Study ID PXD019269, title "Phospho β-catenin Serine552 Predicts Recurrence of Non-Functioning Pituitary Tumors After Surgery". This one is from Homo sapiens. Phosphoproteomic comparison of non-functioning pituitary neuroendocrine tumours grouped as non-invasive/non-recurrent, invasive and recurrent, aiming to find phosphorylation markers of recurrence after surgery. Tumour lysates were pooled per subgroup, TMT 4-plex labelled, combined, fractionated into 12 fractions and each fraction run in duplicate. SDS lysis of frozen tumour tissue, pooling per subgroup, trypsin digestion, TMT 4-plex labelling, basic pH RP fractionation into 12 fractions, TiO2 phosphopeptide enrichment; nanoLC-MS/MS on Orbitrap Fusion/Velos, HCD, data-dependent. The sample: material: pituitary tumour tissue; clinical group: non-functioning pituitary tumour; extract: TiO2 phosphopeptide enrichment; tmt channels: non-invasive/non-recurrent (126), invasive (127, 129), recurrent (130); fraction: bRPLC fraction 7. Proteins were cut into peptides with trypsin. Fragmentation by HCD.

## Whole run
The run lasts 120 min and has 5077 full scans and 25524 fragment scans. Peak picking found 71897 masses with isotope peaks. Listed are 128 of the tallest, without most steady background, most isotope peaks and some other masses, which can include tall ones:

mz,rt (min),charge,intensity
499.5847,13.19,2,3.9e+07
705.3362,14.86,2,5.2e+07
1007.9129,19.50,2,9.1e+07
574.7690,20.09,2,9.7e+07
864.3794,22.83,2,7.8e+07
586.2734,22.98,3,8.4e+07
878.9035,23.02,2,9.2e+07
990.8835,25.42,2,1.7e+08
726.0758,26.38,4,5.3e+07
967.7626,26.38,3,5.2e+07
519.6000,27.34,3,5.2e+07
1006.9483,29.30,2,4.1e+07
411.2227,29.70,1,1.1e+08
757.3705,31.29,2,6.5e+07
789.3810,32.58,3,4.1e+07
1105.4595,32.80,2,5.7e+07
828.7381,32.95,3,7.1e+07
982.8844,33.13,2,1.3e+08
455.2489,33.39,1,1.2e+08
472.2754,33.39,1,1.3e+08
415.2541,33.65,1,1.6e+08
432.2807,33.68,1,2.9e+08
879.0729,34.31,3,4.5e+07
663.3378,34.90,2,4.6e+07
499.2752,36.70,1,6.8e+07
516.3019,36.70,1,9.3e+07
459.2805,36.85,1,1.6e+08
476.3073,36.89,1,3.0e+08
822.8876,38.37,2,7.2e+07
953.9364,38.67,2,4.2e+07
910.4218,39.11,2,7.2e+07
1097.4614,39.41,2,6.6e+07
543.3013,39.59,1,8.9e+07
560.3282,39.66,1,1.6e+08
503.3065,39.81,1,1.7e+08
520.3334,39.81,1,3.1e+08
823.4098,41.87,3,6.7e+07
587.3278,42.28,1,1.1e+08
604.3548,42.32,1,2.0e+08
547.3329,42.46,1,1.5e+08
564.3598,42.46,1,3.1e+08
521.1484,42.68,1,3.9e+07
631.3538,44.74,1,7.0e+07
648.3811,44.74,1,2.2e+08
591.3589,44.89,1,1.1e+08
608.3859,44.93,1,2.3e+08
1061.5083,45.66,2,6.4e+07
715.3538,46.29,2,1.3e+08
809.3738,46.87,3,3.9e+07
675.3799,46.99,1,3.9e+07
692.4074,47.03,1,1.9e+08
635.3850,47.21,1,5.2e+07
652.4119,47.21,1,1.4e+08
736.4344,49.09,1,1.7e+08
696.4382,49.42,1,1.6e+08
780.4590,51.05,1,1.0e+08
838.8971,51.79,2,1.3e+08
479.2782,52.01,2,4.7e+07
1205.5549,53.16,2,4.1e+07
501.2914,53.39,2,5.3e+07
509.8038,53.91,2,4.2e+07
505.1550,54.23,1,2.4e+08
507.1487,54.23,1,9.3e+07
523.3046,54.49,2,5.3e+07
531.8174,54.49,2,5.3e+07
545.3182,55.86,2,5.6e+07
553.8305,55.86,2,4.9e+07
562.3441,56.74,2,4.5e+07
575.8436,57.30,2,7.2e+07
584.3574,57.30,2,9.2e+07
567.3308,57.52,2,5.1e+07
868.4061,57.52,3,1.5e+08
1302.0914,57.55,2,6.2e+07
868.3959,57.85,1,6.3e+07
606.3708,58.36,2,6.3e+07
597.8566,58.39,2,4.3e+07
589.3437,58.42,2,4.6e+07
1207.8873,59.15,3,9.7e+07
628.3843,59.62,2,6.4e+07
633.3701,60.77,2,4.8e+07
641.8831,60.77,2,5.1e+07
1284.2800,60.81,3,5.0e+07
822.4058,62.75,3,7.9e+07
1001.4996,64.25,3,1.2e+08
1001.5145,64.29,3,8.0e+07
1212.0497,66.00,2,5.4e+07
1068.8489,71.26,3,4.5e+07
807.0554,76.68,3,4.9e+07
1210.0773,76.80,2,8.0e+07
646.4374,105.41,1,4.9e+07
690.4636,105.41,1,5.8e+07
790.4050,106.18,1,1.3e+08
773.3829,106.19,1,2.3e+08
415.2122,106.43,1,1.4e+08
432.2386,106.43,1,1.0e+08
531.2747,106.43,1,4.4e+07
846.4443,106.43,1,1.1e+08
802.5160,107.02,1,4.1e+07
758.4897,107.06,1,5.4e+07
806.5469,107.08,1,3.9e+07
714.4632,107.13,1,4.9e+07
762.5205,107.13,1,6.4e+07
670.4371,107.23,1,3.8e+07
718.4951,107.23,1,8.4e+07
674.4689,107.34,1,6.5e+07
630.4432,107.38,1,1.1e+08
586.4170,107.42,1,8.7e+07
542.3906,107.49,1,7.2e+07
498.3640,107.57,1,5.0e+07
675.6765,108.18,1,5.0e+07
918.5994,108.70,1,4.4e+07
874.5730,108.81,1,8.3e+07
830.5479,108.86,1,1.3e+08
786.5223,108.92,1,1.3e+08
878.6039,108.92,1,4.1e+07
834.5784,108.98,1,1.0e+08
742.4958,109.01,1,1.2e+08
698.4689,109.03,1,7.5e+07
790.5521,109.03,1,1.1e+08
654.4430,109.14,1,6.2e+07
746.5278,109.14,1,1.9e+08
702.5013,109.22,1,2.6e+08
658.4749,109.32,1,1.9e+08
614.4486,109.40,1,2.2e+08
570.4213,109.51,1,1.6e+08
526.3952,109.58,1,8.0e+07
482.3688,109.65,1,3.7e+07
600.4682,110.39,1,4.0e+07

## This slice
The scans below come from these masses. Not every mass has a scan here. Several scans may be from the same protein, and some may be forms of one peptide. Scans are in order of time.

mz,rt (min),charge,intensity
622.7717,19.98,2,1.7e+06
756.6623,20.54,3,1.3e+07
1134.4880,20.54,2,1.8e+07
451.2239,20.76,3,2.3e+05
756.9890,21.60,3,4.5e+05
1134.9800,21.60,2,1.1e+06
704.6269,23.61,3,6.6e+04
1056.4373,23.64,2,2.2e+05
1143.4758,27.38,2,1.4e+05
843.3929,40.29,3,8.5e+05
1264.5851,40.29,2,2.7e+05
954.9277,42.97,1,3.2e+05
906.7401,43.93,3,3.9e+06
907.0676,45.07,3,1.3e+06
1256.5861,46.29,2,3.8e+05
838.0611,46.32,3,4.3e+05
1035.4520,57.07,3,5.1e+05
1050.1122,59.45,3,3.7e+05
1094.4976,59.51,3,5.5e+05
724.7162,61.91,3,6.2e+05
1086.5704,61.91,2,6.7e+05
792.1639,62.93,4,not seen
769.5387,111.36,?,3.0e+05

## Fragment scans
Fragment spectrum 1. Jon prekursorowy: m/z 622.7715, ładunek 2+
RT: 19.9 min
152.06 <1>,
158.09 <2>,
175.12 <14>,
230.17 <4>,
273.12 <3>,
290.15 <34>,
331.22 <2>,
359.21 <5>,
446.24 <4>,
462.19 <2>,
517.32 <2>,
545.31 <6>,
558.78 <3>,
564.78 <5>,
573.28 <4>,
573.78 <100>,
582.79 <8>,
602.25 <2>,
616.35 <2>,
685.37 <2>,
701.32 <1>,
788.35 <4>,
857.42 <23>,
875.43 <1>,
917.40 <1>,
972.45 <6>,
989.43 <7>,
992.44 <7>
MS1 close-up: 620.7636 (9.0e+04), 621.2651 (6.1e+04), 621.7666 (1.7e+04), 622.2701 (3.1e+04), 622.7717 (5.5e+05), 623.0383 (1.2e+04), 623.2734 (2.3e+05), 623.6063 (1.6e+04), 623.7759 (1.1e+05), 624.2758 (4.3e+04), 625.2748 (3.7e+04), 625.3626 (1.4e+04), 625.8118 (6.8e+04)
Peaks accounted for: 573.78 -> precursor-H3PO4^2+, 290.15 -> y2, 857.42 -> b7-H3PO4, 175.12 -> y1, 972.45 -> b8-H3PO4, 545.31 -> b3, 359.21 -> b1, 446.24 -> b2, 230.17 -> tag ion, 788.35 -> y8-H3PO4, 273.12 -> y2-NH3, 685.37 -> b5-H3PO4, 517.32 -> a3, 616.35 -> b4, 158.09 -> y1-NH3, 602.25 -> y6-H3PO4, 331.22 -> a1, 462.19 -> y4, 701.32 -> y7-H3PO4
Interpretation: (tmt)-ESVAS(ph)GDDR [99%]
From: Microtubule-associated protein 1B (MAP1B, P46821)

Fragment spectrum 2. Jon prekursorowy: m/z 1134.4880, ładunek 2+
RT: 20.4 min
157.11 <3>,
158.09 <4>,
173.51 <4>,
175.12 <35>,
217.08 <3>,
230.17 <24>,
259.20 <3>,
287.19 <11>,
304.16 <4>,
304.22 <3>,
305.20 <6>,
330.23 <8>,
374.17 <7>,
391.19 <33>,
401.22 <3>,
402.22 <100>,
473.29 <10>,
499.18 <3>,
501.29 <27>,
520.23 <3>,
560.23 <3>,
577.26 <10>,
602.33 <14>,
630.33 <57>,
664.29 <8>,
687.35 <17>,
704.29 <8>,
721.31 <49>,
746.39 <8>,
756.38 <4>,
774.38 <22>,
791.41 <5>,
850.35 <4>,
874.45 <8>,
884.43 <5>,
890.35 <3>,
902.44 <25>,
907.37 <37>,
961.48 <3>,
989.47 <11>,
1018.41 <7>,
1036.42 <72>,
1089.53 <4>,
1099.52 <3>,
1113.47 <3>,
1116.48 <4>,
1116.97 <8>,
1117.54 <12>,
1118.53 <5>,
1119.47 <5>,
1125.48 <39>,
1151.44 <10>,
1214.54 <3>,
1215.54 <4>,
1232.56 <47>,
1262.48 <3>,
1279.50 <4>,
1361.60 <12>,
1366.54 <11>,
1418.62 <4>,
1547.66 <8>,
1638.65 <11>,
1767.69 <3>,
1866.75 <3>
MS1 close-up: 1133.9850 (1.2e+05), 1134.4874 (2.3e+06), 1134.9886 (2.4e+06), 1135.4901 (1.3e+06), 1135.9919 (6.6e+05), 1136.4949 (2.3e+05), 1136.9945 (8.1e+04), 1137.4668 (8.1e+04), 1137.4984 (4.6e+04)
Peaks accounted for: 402.22 -> b2, 1036.42 -> y10, 630.33 -> b4, 721.31 -> y7, 1232.56 -> b10, 1125.48 -> precursor-H2O^2+, 907.37 -> y9, 175.12 -> y1, 391.19 -> y3, 501.29 -> b3, 902.44 -> b7, 230.17 -> tag ion, 774.38 -> b6, 687.35 -> b5, 602.33 -> a4, 1117.54 -> b9, 1361.60 -> b11, 1366.54 -> y13, 287.19 -> b1, 1638.65 -> y16, 989.47 -> b8, 473.29 -> a3, 577.26 -> y5, 1151.44 -> y11, 746.39 -> a6, 664.29 -> y6, 874.45 -> a7, 1547.66 -> b13, 704.29 -> y7-NH3, 374.17 -> y3-NH3, 1018.41 -> y10-H2O, 884.43 -> b7-H2O, 756.38 -> b6-H2O, 850.35 -> y8, 1089.53 -> a9, 158.09 -> y1-NH3, 304.16 -> y2, 1279.50 -> y12, 1418.62 -> b12, 1215.54 -> b10-NH3, 1262.48 -> y12-NH3, 961.48 -> a8, 157.11 -> y1-H2O, 1099.52 -> b9-H2O, 1214.54 -> b10-H2O, 890.35 -> y9-NH3, 259.20 -> a1, 217.08 -> int. ES, 1866.75 -> y18, 1767.69 -> y17, 560.23 -> y5-NH3, 520.23 -> y4
Interpretation: (tmt)-GDVEGSQSQDEGEGSGESER [99%]
From: Structural maintenance of chromosomes protein 3 (SMC3, Q9UQE7)

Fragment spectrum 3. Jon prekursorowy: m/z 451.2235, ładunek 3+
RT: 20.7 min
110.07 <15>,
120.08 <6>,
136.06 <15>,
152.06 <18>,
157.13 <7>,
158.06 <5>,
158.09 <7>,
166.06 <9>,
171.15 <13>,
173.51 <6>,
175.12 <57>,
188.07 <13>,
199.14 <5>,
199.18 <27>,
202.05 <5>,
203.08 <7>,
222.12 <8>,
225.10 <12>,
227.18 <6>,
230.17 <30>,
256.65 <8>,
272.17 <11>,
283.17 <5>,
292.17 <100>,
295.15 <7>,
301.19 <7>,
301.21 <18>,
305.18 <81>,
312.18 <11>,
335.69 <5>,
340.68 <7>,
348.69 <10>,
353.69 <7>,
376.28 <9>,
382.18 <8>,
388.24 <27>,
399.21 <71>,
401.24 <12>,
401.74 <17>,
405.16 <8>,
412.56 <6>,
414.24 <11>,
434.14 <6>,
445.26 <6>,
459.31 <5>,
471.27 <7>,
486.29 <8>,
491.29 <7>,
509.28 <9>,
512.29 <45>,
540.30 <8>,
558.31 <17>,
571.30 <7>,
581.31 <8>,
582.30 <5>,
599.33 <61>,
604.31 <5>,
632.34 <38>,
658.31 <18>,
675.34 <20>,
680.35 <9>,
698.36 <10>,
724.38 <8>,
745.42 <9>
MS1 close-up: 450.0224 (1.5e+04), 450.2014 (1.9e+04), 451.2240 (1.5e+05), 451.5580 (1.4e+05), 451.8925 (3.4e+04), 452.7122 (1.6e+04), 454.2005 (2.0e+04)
Peaks accounted for: 399.21 -> y3, 599.33 -> y5, 175.12 -> y1, 512.29 -> y4, 230.17 -> tag ion, 388.24 -> b2, 301.21 -> b1, 558.31 -> b4-H3PO4, 110.07 -> Imm-H, 312.18 -> y2, 348.69 -> y6^2+, 382.18 -> y3-NH3, 256.65 -> y4^2+, 581.31 -> y5-H2O, 158.09 -> y1-NH3, 471.27 -> b3-H2O, 295.15 -> y2-NH3, 582.30 -> y5-NH3
Interpretation: (tmt)-ASTS(ph)PSLSHR [65%]; (tmt)-AST(ph)SPSLSHR [30%]
From: Microtubule-associated protein 1B (MAP1B, P46821)

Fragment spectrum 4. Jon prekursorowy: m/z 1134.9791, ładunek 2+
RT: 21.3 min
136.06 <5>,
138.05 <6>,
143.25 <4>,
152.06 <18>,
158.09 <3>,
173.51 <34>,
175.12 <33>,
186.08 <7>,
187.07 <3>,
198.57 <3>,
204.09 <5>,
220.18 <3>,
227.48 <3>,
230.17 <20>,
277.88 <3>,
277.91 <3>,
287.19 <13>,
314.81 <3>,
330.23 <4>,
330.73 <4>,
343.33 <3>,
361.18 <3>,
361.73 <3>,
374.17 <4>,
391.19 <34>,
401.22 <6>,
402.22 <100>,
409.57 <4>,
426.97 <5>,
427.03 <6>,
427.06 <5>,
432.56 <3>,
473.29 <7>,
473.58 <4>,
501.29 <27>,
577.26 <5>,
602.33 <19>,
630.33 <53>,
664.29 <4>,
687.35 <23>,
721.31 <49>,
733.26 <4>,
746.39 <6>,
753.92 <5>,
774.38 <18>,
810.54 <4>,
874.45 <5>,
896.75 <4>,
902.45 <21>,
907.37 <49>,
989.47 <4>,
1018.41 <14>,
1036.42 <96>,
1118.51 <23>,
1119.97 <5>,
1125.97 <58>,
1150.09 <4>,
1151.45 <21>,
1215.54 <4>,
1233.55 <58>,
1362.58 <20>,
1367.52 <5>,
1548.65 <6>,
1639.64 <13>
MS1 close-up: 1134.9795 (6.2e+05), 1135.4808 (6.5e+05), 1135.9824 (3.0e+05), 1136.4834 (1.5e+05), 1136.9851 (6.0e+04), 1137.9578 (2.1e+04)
Against scan 2, this peptide measures about 0.98 Da heavier. The peaks in common include that scan's y1, y3, y5, y6, y7, y9, y10 and y11. Moved by the same mass: that scan's b9 to 1118.51, b10 to 1233.55, b11 to 1362.58, b13 to 1548.65, y13 to 1367.52.
Peaks accounted for: 402.22 -> b2, 1036.42 -> y10, 1233.55 -> b10, 1125.97 -> precursor-H2O^2+, 630.33 -> b4, 721.31 -> y7, 907.37 -> y9, 391.19 -> y3, 175.12 -> y1, 501.29 -> b3, 687.35 -> b5, 1118.51 -> b9, 1151.45 -> y11, 902.45 -> b7, 1362.58 -> b11, 230.17 -> tag ion, 602.33 -> a4, 774.38 -> b6, 1018.41 -> y10-H2O, 1639.64 -> y16, 287.19 -> b1, 473.29 -> a3, 746.39 -> a6, 1548.65 -> b13, 874.45 -> a7, 577.26 -> y5, 1367.52 -> y13, 664.29 -> y6, 1215.54 -> b10-H2O, 374.17 -> y3-NH3, 989.47 -> b8, 187.07 -> int. EG, 158.09 -> y1-NH3
Interpretation: (tmt)-GDVEGSQSQ(deam)DEGEGSGESER [99%]
From: Structural maintenance of chromosomes protein 3 (SMC3, Q9UQE7)

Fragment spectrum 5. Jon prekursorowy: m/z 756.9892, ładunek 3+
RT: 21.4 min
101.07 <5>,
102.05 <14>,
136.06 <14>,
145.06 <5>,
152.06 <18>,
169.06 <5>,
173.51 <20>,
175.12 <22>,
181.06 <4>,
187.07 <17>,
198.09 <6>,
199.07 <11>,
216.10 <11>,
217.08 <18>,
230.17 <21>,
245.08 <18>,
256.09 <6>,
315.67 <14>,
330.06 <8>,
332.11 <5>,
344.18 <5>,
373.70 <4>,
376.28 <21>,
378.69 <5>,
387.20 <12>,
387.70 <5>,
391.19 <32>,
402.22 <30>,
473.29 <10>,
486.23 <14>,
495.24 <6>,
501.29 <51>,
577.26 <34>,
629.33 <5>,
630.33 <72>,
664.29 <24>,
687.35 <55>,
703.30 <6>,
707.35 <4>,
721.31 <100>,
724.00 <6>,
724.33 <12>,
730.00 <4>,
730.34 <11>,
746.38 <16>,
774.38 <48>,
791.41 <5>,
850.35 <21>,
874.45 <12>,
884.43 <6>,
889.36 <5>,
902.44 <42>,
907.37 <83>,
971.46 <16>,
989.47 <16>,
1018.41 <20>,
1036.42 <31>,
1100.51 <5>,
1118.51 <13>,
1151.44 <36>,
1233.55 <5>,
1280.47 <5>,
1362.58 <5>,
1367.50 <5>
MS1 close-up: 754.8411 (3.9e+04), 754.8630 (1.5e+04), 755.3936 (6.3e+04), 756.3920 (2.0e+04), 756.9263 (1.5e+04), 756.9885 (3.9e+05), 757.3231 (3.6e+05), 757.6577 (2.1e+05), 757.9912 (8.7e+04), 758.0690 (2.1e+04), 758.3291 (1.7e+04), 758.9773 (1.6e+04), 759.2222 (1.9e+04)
Same neutral mass as scan 4, in a different charge state and at about the same time. Shared peaks include scan 4's y1, y3, y5, y6, y7, y9, y10 and y11.
Peaks accounted for: 721.31 -> y7, 907.37 -> y9, 630.33 -> b4, 687.35 -> b5, 501.29 -> b3, 774.38 -> b6, 902.44 -> b7, 1151.44 -> y11, 577.26 -> y5, 391.19 -> y3, 1036.42 -> y10, 402.22 -> b2, 664.29 -> y6, 175.12 -> y1, 850.35 -> y8, 230.17 -> tag ion, 1018.41 -> y10-H2O, 245.08 -> int. Q(deam)D, 217.08 -> int. SQ(deam), 187.07 -> int. EG, 971.46 -> b8-H2O, 989.47 -> b8, 746.38 -> a6, 102.05 -> Imm-E, 1118.51 -> b9, 874.45 -> a7, 199.07 -> int. SQ(deam)-H2O, 216.10 -> int. SQ, 473.29 -> a3, 703.30 -> y7-H2O, 884.43 -> b7-H2O, 198.09 -> int. SQ-H2O, 332.11 -> int. SQ(deam)D, 101.07 -> Imm-Q, 889.36 -> y9-H2O, 145.06 -> int. GS, 1280.47 -> y12, 1362.58 -> b11, 1100.51 -> b9-H2O, 169.06 -> int. EG-H2O, 1233.55 -> b10
Interpretation: (tmt)-GDVEGSQSQ(deam)DEGEGSGESER [99%]
From: Structural maintenance of chromosomes protein 3 (SMC3, Q9UQE7)

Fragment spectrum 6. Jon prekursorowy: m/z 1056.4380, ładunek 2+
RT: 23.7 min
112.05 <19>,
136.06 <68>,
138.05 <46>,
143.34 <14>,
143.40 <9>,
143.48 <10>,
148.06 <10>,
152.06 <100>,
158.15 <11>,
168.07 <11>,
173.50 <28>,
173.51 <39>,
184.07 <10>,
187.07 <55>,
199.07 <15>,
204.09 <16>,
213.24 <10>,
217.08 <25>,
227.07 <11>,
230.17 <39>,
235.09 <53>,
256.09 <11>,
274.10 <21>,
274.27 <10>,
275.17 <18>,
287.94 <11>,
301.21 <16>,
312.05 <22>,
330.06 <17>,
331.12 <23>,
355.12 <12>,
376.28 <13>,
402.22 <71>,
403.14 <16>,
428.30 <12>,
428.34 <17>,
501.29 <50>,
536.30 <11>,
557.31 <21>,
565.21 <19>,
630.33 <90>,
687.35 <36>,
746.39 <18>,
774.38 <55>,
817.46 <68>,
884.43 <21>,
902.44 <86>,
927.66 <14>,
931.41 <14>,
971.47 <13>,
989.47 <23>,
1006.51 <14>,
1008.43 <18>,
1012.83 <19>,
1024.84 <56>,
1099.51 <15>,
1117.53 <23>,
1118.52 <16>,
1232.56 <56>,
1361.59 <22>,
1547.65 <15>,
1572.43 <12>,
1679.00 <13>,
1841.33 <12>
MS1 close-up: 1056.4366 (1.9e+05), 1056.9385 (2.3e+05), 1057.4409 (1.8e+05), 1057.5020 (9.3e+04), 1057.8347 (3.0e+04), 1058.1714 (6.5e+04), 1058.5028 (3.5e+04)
Compared with scan 2, this peptide measures about 156.10 Da lighter. The peaks in common include scan 2's b5, b6, b7, b8, b9, b10, b11 and b13. Moved by the same mass: that scan's y2 to 148.06 (y1 here), y3 to 235.09 (y2 here), y7 to 565.21 (y6 here).
Peaks accounted for: 630.33 -> b4, 902.44 -> b7, 402.22 -> b2, 1232.56 -> b10, 774.38 -> b6, 187.07 -> int. EG, 235.09 -> y2, 501.29 -> b3, 230.17 -> tag ion, 687.35 -> b5, 217.08 -> y2-H2O, 989.47 -> b8, 1117.53 -> b9, 331.12 -> int. SQD, 1361.59 -> b11, 884.43 -> b7-H2O, 274.10 -> int. EGS, 565.21 -> y6, 746.39 -> a6, 403.14 -> y4-H2O, 1547.65 -> b13, 1099.51 -> b9-H2O, 971.47 -> b8-H2O, 256.09 -> int. EGS-H2O, 148.06 -> y1
Interpretation: (tmt)-GDVEGSQSQDEGEGSGESE [99%]
From: Structural maintenance of chromosomes protein 3 (SMC3, Q9UQE7)

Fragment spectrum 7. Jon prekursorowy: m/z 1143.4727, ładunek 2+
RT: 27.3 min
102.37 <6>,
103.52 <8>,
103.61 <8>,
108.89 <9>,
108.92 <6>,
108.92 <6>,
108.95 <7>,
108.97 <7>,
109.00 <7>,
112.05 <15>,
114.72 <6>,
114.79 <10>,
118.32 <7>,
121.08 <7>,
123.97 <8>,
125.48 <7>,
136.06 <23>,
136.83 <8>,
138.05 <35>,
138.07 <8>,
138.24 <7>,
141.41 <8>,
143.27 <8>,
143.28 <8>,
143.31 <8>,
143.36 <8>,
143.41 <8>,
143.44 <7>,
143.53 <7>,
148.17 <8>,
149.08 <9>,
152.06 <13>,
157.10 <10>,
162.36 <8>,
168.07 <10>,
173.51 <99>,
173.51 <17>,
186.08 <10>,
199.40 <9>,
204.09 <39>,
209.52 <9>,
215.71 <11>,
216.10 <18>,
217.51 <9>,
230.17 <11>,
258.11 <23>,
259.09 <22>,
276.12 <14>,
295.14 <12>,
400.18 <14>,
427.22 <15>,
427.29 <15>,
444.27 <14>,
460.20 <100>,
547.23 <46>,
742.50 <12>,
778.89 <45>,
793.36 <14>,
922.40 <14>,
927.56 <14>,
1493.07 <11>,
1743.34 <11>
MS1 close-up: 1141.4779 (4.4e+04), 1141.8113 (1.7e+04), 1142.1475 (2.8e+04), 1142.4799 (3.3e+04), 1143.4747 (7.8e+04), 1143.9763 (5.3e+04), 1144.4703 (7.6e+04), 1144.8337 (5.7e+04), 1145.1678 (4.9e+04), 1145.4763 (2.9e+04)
Peaks accounted for: 460.20 -> y4, 547.23 -> y5, 258.11 -> y2-H2O, 259.09 -> y2-NH3, 922.40 -> b6, 793.36 -> b5, 444.27 -> b2, 276.12 -> y2, 400.18 -> int. SPSQ, 230.17 -> tag ion
Interpretation: (tmt)-DVM(ox)SDETNNEETESPSQE [90%]
From: Microtubule-associated protein 1B (MAP1B, P46821)

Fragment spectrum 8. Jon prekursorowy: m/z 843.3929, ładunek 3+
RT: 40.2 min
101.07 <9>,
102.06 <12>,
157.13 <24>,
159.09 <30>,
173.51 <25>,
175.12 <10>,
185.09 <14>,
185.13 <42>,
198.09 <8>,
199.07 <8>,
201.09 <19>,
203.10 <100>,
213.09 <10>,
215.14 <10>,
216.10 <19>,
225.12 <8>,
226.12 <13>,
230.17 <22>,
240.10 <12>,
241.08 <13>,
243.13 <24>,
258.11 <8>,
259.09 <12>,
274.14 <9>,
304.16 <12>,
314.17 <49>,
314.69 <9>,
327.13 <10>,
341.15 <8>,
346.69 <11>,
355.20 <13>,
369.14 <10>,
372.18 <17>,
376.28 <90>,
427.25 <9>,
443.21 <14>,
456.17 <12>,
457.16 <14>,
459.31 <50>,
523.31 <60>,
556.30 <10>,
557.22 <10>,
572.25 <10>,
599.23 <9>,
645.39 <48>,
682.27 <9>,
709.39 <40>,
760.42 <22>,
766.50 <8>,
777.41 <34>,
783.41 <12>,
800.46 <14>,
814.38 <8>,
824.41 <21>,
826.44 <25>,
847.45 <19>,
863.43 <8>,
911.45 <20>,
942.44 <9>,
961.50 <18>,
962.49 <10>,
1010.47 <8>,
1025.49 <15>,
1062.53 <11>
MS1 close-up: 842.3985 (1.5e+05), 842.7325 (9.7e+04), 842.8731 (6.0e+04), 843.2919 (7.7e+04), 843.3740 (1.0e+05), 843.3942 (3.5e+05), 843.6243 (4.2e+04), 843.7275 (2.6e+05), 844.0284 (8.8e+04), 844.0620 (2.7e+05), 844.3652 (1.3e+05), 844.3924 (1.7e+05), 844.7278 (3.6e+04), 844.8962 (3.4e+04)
Peaks accounted for: 376.28 -> y1, 523.31 -> y2, 459.31 -> y2-CH4SO, 314.17 -> b3, 645.39 -> y3-CH4SO, 185.13 -> b2, 709.39 -> y3, 159.09 -> Imm-W, 157.13 -> a2, 760.42 -> y4-CH4SO, 230.17 -> tag ion, 824.41 -> y4, 911.45 -> y5, 847.45 -> y5-CH4SO, 961.50 -> y6-CH4SO, 372.18 -> int. ELE, 1025.49 -> y6, 443.21 -> int. AELE, 355.20 -> y3^2+, 102.06 -> Imm-E, 346.69 -> y3-NH3^2+, 1062.53 -> y7-CH4SO, 556.30 -> b5, 101.07 -> Imm-Q, 427.25 -> b4, 942.44 -> b8, 814.38 -> b7
Interpretation: IAELEEEQSQGSTTNSDWM(ox)K(tmt) [99%]
From: Microtubule-associated protein 1B (MAP1B, P46821)

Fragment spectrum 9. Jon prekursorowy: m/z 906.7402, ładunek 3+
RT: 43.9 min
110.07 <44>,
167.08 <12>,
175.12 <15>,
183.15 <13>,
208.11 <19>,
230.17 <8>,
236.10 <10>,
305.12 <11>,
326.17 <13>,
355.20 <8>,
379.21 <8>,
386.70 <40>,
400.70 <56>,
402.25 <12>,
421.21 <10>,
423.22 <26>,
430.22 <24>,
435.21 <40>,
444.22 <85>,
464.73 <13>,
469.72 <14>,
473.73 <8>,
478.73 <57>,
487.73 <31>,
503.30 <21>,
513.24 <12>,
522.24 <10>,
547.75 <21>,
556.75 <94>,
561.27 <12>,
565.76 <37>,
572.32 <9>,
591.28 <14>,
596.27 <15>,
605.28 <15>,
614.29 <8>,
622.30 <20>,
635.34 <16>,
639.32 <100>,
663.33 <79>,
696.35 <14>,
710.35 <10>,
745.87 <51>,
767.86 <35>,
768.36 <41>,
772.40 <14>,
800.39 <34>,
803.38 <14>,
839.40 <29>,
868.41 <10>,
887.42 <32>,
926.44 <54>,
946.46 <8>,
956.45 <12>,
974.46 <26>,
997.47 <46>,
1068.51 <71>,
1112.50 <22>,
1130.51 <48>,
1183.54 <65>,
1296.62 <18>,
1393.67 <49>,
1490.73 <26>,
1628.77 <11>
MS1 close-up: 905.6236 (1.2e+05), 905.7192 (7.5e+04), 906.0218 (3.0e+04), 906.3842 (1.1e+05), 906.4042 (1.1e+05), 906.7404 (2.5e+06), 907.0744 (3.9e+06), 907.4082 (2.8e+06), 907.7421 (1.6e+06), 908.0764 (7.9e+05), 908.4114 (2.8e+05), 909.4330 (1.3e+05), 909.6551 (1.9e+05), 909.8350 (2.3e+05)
Peaks accounted for: 639.32 -> y5, 444.22 -> b6^2+, 663.33 -> b4, 1068.51 -> y10, 1183.54 -> y11, 478.73 -> b7-H2O^2+, 400.70 -> b5^2+, 926.44 -> y8, 745.87 -> y14^2+, 1393.67 -> y13, 1130.51 -> b9-H3PO4, 997.47 -> y9, 110.07 -> Imm-H, 768.36 -> y6, 435.21 -> b6-H2O^2+, 565.76 -> b9-H3PO4^2+, 800.39 -> b5, 887.42 -> b6, 487.73 -> b7^2+, 839.40 -> y7, 423.22 -> int. PPID, 1490.73 -> y14, 974.46 -> b7, 503.30 -> b3, 622.30 -> y5-NH3, 1296.62 -> y12, 635.34 -> a4, 175.12 -> y1, 772.40 -> a5, 326.17 -> int. PID, 956.45 -> b7-H2O, 402.25 -> b2, 522.24 -> b8-H2O^2+, 614.29 -> b10-H3PO4^2+, 230.17 -> tag ion, 946.46 -> a7, 379.21 -> y3
Interpretation: (tmt)-TATC(cam)HSSSS(ph)PPIDAASAEPYGFR [55%]; (tmt)-TATC(cam)HSSS(ph)SPPIDAASAEPYGFR [40%]
From: Microtubule-associated protein 1B (MAP1B, P46821)

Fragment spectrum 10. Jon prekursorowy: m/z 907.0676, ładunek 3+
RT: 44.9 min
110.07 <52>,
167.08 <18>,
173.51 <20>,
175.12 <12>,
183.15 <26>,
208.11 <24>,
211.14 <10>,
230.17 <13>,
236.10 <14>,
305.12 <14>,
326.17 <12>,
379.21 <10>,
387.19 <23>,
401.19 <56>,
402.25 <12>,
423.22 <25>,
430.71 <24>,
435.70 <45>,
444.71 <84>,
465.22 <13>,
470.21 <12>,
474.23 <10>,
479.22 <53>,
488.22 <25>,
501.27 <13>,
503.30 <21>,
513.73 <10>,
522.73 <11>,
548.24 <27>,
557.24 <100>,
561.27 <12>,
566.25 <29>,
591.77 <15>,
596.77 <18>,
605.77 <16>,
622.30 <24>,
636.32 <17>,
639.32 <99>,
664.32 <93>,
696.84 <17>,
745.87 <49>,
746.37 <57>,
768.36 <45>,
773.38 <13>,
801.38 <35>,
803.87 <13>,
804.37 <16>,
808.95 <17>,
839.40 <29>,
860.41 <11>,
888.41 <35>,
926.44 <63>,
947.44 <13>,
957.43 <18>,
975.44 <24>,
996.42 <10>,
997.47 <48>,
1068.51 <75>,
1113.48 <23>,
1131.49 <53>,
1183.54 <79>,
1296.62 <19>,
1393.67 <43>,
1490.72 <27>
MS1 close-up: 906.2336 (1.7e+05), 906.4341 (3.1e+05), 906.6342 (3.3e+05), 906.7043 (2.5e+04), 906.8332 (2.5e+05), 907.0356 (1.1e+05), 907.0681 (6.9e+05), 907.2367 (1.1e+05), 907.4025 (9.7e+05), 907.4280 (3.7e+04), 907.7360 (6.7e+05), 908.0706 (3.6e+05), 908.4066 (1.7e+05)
Peaks accounted for: 639.32 -> y5, 1183.54 -> y11, 1068.51 -> y10, 926.44 -> y8, 746.37 -> y14^2+ isotope, 110.07 -> Imm-H, 745.87 -> y14^2+, 997.47 -> y9, 1393.67 -> y13, 839.40 -> y7, 1490.72 -> y14, 423.22 -> int. PPID, 622.30 -> y5-NH3, 503.30 -> b3, 1296.62 -> y12, 230.17 -> tag ion, 326.17 -> int. PID, 402.25 -> b2, 175.12 -> y1, 379.21 -> y3
Interpretation: (tmt)-TATC(cam)HSSSS(ph)PPIDAASAEPYGFR at M+1 [40%]; (tmt)-TATC(cam)HS(ph)SSSPPIDAASAEPYGFR at M+1 [30%]; (tmt)-TATC(cam)HSSS(ph)SPPIDAASAEPYGFR at M+1 [5%]; (tmt)-TATC(cam)HSS(ph)SSPPIDAASAEPYGFR at M+1 [5%]
From: Microtubule-associated protein 1B (MAP1B, P46821)

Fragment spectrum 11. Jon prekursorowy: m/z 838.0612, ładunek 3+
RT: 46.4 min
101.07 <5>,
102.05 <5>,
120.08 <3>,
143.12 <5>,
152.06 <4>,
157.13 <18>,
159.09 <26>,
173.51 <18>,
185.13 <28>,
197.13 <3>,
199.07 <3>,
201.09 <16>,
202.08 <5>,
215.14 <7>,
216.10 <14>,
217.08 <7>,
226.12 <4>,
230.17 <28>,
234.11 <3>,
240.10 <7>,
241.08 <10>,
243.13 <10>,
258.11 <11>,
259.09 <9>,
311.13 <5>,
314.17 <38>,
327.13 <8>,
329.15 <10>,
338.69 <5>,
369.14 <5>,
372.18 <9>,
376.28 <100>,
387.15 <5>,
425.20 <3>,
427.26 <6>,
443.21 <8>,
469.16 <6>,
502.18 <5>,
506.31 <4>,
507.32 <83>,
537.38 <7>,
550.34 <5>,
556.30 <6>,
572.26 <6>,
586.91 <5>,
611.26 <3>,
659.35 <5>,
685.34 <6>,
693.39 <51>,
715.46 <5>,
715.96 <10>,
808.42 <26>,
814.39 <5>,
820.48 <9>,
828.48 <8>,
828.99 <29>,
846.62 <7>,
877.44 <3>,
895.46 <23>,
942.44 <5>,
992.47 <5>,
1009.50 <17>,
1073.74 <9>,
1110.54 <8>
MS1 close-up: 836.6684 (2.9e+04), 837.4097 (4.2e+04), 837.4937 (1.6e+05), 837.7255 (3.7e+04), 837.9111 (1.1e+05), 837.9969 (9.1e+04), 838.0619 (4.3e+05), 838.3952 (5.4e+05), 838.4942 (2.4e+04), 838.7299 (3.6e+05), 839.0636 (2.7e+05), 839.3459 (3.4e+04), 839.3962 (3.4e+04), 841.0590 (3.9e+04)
Relative to scan 8, this peptide measures about 16.00 Da lighter. The peaks in common include that scan's b2, b3, b4, b5, b7, b8 and y1. Shifted by that mass: scan 8's y2 to 507.32, y3 to 693.39, y4 to 808.42, y5 to 895.46, y6 to 1009.50.
Peaks accounted for: 376.28 -> y1, 507.32 -> y2, 693.39 -> y3, 314.17 -> b3, 230.17 -> tag ion, 185.13 -> b2, 159.09 -> Imm-W, 808.42 -> y4, 895.46 -> y5, 157.13 -> a2, 1009.50 -> y6, 201.09 -> int. AE, 216.10 -> int. QS, 258.11 -> int. EQ, 243.13 -> int. EL, 241.08 -> int. EE-H2O, 259.09 -> int. EE, 372.18 -> int. ELE, 1110.54 -> y7, 443.21 -> int. AELE, 240.10 -> int. EQ-H2O, 215.14 -> int. EL-CO, 427.26 -> b4, 556.30 -> b5, 685.34 -> b6, 101.07 -> Imm-Q, 202.08 -> int. NS, 992.47 -> y6-NH3, 814.39 -> b7, 387.15 -> int. EEQ, 102.05 -> Imm-E, 338.69 -> y3-NH3^2+, 369.14 -> int. EEQ-H2O, 942.44 -> b8, 877.44 -> y5-H2O
Interpretation: IAELEEEQSQGSTTNSDWMK(tmt) [99%]
From: Microtubule-associated protein 1B (MAP1B, P46821)

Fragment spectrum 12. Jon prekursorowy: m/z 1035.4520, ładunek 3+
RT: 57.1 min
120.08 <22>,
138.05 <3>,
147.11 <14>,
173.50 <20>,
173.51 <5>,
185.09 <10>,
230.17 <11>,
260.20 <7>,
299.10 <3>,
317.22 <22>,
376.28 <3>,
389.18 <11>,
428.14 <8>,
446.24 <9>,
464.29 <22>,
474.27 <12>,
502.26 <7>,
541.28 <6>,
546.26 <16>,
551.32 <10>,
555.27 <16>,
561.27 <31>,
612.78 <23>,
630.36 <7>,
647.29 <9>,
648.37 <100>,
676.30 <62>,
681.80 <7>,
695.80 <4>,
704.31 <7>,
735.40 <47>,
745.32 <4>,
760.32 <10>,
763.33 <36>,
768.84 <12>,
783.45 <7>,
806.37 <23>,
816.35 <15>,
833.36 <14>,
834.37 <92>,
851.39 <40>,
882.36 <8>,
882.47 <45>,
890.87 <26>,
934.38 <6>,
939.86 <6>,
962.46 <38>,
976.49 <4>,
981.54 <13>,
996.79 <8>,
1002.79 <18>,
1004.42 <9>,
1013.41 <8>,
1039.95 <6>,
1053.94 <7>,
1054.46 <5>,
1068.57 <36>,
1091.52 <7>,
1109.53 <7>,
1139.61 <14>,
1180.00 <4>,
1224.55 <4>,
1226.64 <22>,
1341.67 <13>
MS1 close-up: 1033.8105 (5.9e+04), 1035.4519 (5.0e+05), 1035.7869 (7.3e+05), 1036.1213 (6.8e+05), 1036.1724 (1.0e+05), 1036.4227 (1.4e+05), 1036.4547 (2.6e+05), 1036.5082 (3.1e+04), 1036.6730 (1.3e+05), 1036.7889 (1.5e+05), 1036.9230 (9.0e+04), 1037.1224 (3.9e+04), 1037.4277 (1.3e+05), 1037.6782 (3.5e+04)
Peaks accounted for: 834.37 -> y18^2+, 120.08 -> Imm-F, 389.18 -> y8-H2O^2+, 230.17 -> tag ion, 1054.46 -> y11-H2O
Interpretation: (tmt)-GGSSYSGGGYGGGYSSGGYGSGGYGGSANSFR at M+1 [60%]; (tmt)-C(cam)YTQSHSAQVMEDFEERQNADSSR [15%]; another sequence or form [25%]
From: ATP-dependent RNA helicase A (DHX9, Q08211), if the peptide is right

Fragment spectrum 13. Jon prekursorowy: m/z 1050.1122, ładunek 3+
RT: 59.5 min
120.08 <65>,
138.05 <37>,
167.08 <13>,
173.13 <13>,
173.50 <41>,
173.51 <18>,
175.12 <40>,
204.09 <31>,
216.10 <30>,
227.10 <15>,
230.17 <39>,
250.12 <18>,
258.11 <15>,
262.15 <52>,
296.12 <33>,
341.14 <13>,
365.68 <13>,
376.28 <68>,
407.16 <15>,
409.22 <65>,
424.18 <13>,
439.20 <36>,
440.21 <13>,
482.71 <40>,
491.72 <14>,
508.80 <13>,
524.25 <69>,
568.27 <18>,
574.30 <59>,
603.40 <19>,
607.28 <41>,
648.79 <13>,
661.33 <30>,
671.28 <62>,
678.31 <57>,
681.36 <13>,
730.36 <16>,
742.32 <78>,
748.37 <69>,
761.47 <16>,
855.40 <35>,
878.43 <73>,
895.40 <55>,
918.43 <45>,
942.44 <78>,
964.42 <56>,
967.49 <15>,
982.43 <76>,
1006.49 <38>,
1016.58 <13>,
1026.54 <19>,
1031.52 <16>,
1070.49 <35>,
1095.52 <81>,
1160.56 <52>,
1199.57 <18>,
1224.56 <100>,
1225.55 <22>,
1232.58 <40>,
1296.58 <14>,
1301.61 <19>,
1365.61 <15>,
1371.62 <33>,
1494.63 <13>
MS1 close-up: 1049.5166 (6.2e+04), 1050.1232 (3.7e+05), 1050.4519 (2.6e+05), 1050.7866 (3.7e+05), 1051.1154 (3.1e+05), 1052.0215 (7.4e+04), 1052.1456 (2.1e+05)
Peaks accounted for: 1224.56 -> b9, 1095.52 -> b8, 942.44 -> y8, 742.32 -> y6, 982.43 -> b7, 878.43 -> y8-CH4SO, 748.37 -> b5, 524.25 -> y4, 409.22 -> y3, 120.08 -> Imm-F, 671.28 -> y5, 574.30 -> b3, 964.42 -> b7-H2O, 895.40 -> b6, 262.15 -> y2, 1160.56 -> b9-CH4SO, 918.43 -> b7-CH4SO, 607.28 -> y5-CH4SO, 1232.58 -> y11-CH4SO, 175.12 -> y1, 230.17 -> tag ion, 1006.49 -> y9-CH4SO, 1070.49 -> y9, 855.40 -> y7, 1371.62 -> b10, 661.33 -> b4, 216.10 -> int. QS, 730.36 -> b5-H2O, 1031.52 -> b8-CH4SO, 227.10 -> int. PE, 1365.61 -> y12-H3PO4, 258.11 -> int. EQ, 1296.58 -> y11, 648.79 -> y11^2+
Interpretation: (tmt)-SEQSSM(ox)SIEFGQES(ph)PEQSLAM(ox)DFSR [99%]
From: Microtubule-associated protein 1B (MAP1B, P46821)

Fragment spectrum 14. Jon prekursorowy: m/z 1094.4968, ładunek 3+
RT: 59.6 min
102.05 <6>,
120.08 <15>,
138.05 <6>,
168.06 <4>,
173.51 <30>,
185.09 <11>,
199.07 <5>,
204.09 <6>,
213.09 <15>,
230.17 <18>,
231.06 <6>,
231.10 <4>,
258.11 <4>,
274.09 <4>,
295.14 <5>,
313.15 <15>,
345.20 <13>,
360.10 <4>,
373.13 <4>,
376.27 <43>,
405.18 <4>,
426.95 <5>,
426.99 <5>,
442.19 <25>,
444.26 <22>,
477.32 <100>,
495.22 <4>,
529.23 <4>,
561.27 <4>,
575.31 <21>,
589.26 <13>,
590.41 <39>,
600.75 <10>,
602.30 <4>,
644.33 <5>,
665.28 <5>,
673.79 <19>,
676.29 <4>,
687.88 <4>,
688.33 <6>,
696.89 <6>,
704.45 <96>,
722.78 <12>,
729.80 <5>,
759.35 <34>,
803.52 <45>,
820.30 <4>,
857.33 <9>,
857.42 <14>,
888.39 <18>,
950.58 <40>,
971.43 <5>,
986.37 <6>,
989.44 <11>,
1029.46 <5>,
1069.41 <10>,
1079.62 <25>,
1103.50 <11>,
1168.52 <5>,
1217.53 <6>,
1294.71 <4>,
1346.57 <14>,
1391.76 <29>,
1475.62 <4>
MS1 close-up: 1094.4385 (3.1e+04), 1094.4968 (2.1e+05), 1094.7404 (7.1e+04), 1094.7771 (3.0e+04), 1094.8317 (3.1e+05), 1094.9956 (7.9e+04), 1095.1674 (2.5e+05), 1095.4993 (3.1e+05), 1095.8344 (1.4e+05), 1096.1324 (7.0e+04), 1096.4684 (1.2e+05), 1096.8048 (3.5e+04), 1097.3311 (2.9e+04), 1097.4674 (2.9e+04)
Peaks accounted for: 477.32 -> y2, 704.45 -> y4, 803.52 -> y5, 376.27 -> y1, 950.58 -> y6, 590.41 -> y3, 759.35 -> b5-H3PO4, 1391.76 -> y10, 1079.62 -> y7, 442.19 -> int. PSQE, 444.26 -> b2, 575.31 -> b3, 888.39 -> b6-H3PO4, 230.17 -> tag ion, 120.08 -> Imm-F, 213.09 -> int. ET-H2O, 313.15 -> int. PSQ, 1346.57 -> b10-H3PO4, 345.20 -> b1, 589.26 -> int. PSQEF, 989.44 -> b7-H3PO4, 185.09 -> int. SP, 1103.50 -> b8-H3PO4, 1069.41 -> b7-H2O, 857.33 -> b5, 102.05 -> Imm-E, 1217.53 -> b9-H3PO4, 688.33 -> int. PSQEFV, 986.37 -> b6, 295.14 -> int. PSQ-H2O, 644.33 -> b4-H3PO4, 1475.62 -> b11-H3PO4, 1294.71 -> y9, 231.10 -> int. ET, 258.11 -> int. QE, 373.13 -> int. NEE, 405.18 -> int. QEF, 687.88 -> y10-NH3^2+
Interpretation: (tmt)-DVMS(ph)DETNNEETESPSQEFVNITK(tmt) [99%]
From: Microtubule-associated protein 1B (MAP1B, P46821)

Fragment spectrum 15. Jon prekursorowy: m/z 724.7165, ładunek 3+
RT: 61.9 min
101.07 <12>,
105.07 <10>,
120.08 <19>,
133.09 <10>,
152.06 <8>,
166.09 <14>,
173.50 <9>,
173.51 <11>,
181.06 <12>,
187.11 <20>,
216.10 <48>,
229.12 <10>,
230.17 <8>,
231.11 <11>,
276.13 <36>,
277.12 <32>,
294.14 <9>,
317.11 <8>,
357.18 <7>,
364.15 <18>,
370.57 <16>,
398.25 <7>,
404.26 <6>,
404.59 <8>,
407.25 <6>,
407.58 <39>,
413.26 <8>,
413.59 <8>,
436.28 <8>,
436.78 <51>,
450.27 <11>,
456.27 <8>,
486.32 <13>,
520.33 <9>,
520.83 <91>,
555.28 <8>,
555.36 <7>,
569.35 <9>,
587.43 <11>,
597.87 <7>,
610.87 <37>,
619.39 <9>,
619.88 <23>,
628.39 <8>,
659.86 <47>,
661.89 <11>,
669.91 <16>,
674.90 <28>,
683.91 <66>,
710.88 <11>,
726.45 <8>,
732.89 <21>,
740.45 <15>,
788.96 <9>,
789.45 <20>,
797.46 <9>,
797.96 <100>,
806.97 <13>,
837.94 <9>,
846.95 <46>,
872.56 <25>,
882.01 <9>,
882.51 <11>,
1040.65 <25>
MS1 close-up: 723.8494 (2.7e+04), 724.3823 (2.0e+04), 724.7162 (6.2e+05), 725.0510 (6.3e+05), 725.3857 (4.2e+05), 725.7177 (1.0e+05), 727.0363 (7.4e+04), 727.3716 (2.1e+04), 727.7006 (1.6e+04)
Peaks accounted for: 797.96 -> b11-H3PO4^2+, 520.83 -> b6-H3PO4^2+, 683.91 -> b9-H3PO4^2+, 436.78 -> b4^2+, 216.10 -> int. SQ, 659.86 -> b8-H2O^2+, 846.95 -> b11^2+, 276.13 -> y2-H2O, 277.12 -> y2-NH3, 1040.65 -> b6-H3PO4, 872.56 -> b4, 619.88 -> b8-H3PO4^2+, 732.89 -> b9^2+, 187.11 -> int. VS, 789.45 -> b10^2+, 120.08 -> Imm-F, 364.15 -> y3-NH3, 740.45 -> b10-H3PO4^2+, 166.09 -> y1, 486.32 -> b5^2+, 101.07 -> Imm-Q, 587.43 -> b1, 229.12 -> int. ID, 837.94 -> b11-H2O^2+, 569.35 -> b7-H3PO4^2+, 294.14 -> y2, 555.28 -> int. PTQID, 230.17 -> tag ion, 357.18 -> int. QID
Interpretation: (tmt)-K(tmt)LGDVS(ph)PTQIDVSQF [99%]
From: Microtubule-associated protein 1B (MAP1B, P46821)

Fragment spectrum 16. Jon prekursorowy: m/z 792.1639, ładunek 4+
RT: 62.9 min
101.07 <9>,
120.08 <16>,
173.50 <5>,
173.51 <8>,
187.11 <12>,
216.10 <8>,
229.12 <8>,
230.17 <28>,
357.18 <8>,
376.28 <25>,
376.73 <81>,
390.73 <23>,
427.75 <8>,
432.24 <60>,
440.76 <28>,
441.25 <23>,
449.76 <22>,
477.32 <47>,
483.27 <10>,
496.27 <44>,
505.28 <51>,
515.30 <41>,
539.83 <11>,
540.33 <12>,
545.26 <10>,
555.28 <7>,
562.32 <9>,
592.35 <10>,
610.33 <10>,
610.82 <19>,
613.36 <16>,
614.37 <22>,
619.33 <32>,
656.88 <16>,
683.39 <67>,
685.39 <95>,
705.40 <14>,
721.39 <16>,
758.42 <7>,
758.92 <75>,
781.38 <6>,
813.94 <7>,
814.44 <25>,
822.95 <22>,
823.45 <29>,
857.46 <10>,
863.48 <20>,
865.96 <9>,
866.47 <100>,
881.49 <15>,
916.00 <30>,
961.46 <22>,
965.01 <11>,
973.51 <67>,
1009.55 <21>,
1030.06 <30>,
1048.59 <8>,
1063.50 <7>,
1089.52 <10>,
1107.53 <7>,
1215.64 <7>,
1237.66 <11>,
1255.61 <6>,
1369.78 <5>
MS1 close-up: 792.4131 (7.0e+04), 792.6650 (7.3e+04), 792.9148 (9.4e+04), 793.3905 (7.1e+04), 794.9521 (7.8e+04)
Peaks accounted for: 866.47 -> y11^2+, 685.39 -> y8^2+, 758.92 -> y9^2+, 973.51 -> y13^2+, 683.39 -> b5-H3PO4, 477.32 -> y2, 515.30 -> b3, 916.00 -> y12^2+, 1030.06 -> y14^2+, 823.45 -> y10^2+ isotope, 230.17 -> tag ion, 814.44 -> y10-NH3^2+, 376.28 -> y1, 614.37 -> b4, 961.46 -> b7-H2O, 822.95 -> y10^2+, 1009.55 -> b8-H3PO4, 120.08 -> Imm-F, 613.36 -> y6^2+, 656.88 -> y7^2+, 721.39 -> y4, 881.49 -> b7-H3PO4, 187.11 -> int. VS, 540.33 -> y5^2+ isotope, 965.01 -> y13-NH3^2+, 539.83 -> y5^2+, 1237.66 -> b10-H3PO4, 857.46 -> y11-H2O^2+, 1089.52 -> b8-H2O, 592.35 -> y3, 101.07 -> Imm-Q, 357.18 -> int. QID, 216.10 -> int. SQ, 229.12 -> int. ID, 813.94 -> y10-H2O^2+, 1107.53 -> b8, 555.28 -> int. PTQID, 1369.78 -> y8
Interpretation: (tmt)-LGDVS(ph)PTQIDVSQFGSFK(tmt)EDTK(tmt) [99%]
From: Microtubule-associated protein 1B (MAP1B, P46821)

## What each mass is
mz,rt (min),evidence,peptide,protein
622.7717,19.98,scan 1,(tmt)-ESVAS(ph)GDDR,MAP1B
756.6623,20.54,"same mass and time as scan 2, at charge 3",(tmt)-GDVEGSQSQDEGEGSGESER,SMC3
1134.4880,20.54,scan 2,(tmt)-GDVEGSQSQDEGEGSGESER,SMC3
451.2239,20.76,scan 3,(tmt)-ASTS(ph)PSLSHR (site uncertain),MAP1B
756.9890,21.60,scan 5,(tmt)-GDVEGSQSQ(deam)DEGEGSGESER,SMC3
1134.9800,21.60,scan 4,(tmt)-GDVEGSQSQ(deam)DEGEGSGESER,SMC3
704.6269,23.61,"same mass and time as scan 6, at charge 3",(tmt)-GDVEGSQSQDEGEGSGESE,SMC3
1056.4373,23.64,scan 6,(tmt)-GDVEGSQSQDEGEGSGESE,SMC3
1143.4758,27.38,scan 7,(tmt)-DVM(ox)SDETNNEETESPSQE,MAP1B
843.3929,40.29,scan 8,IAELEEEQSQGSTTNSDWM(ox)K(tmt),MAP1B
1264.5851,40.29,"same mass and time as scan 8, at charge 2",IAELEEEQSQGSTTNSDWM(ox)K(tmt),MAP1B
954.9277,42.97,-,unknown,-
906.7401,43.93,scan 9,(tmt)-TATC(cam)HSSSS(ph)PPIDAASAEPYGFR (site uncertain),MAP1B
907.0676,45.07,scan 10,(tmt)-TATC(cam)HSSSS(ph)PPIDAASAEPYGFR at M+1 (site uncertain),MAP1B
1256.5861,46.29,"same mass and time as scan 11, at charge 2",IAELEEEQSQGSTTNSDWMK(tmt),MAP1B
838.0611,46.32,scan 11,IAELEEEQSQGSTTNSDWMK(tmt),MAP1B
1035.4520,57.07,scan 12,(tmt)-GGSSYSGGGYGGGYSSGGYGSGGYGGSANSFR at M+1 (uncertain),"DHX9, if the peptide is right"
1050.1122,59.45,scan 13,(tmt)-SEQSSM(ox)SIEFGQES(ph)PEQSLAM(ox)DFSR,MAP1B
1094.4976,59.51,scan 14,(tmt)-DVMS(ph)DETNNEETESPSQEFVNITK(tmt),MAP1B
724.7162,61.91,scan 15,(tmt)-K(tmt)LGDVS(ph)PTQIDVSQF,MAP1B
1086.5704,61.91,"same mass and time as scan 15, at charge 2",(tmt)-K(tmt)LGDVS(ph)PTQIDVSQF,MAP1B
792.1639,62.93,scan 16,(tmt)-LGDVS(ph)PTQIDVSQFGSFK(tmt)EDTK(tmt),MAP1B
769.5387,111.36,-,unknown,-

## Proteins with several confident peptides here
- Scans 1, 3, 7, 8, 9, 10, 11, 13, 14, 15 and 16: 9 peptides of Microtubule-associated protein 1B (MAP1B, P46821). These scans cover residues 22-31, 328-347, 991-999, 1141-1164, 1496-1518, 1640-1664 and 1811-1833 of its 2468 residues.
- Scans 2, 4, 5 and 6: 2 peptides of Structural maintenance of chromosomes protein 3 (SMC3, Q9UQE7). These scans cover residues 1060-1079 of its 1217 residues.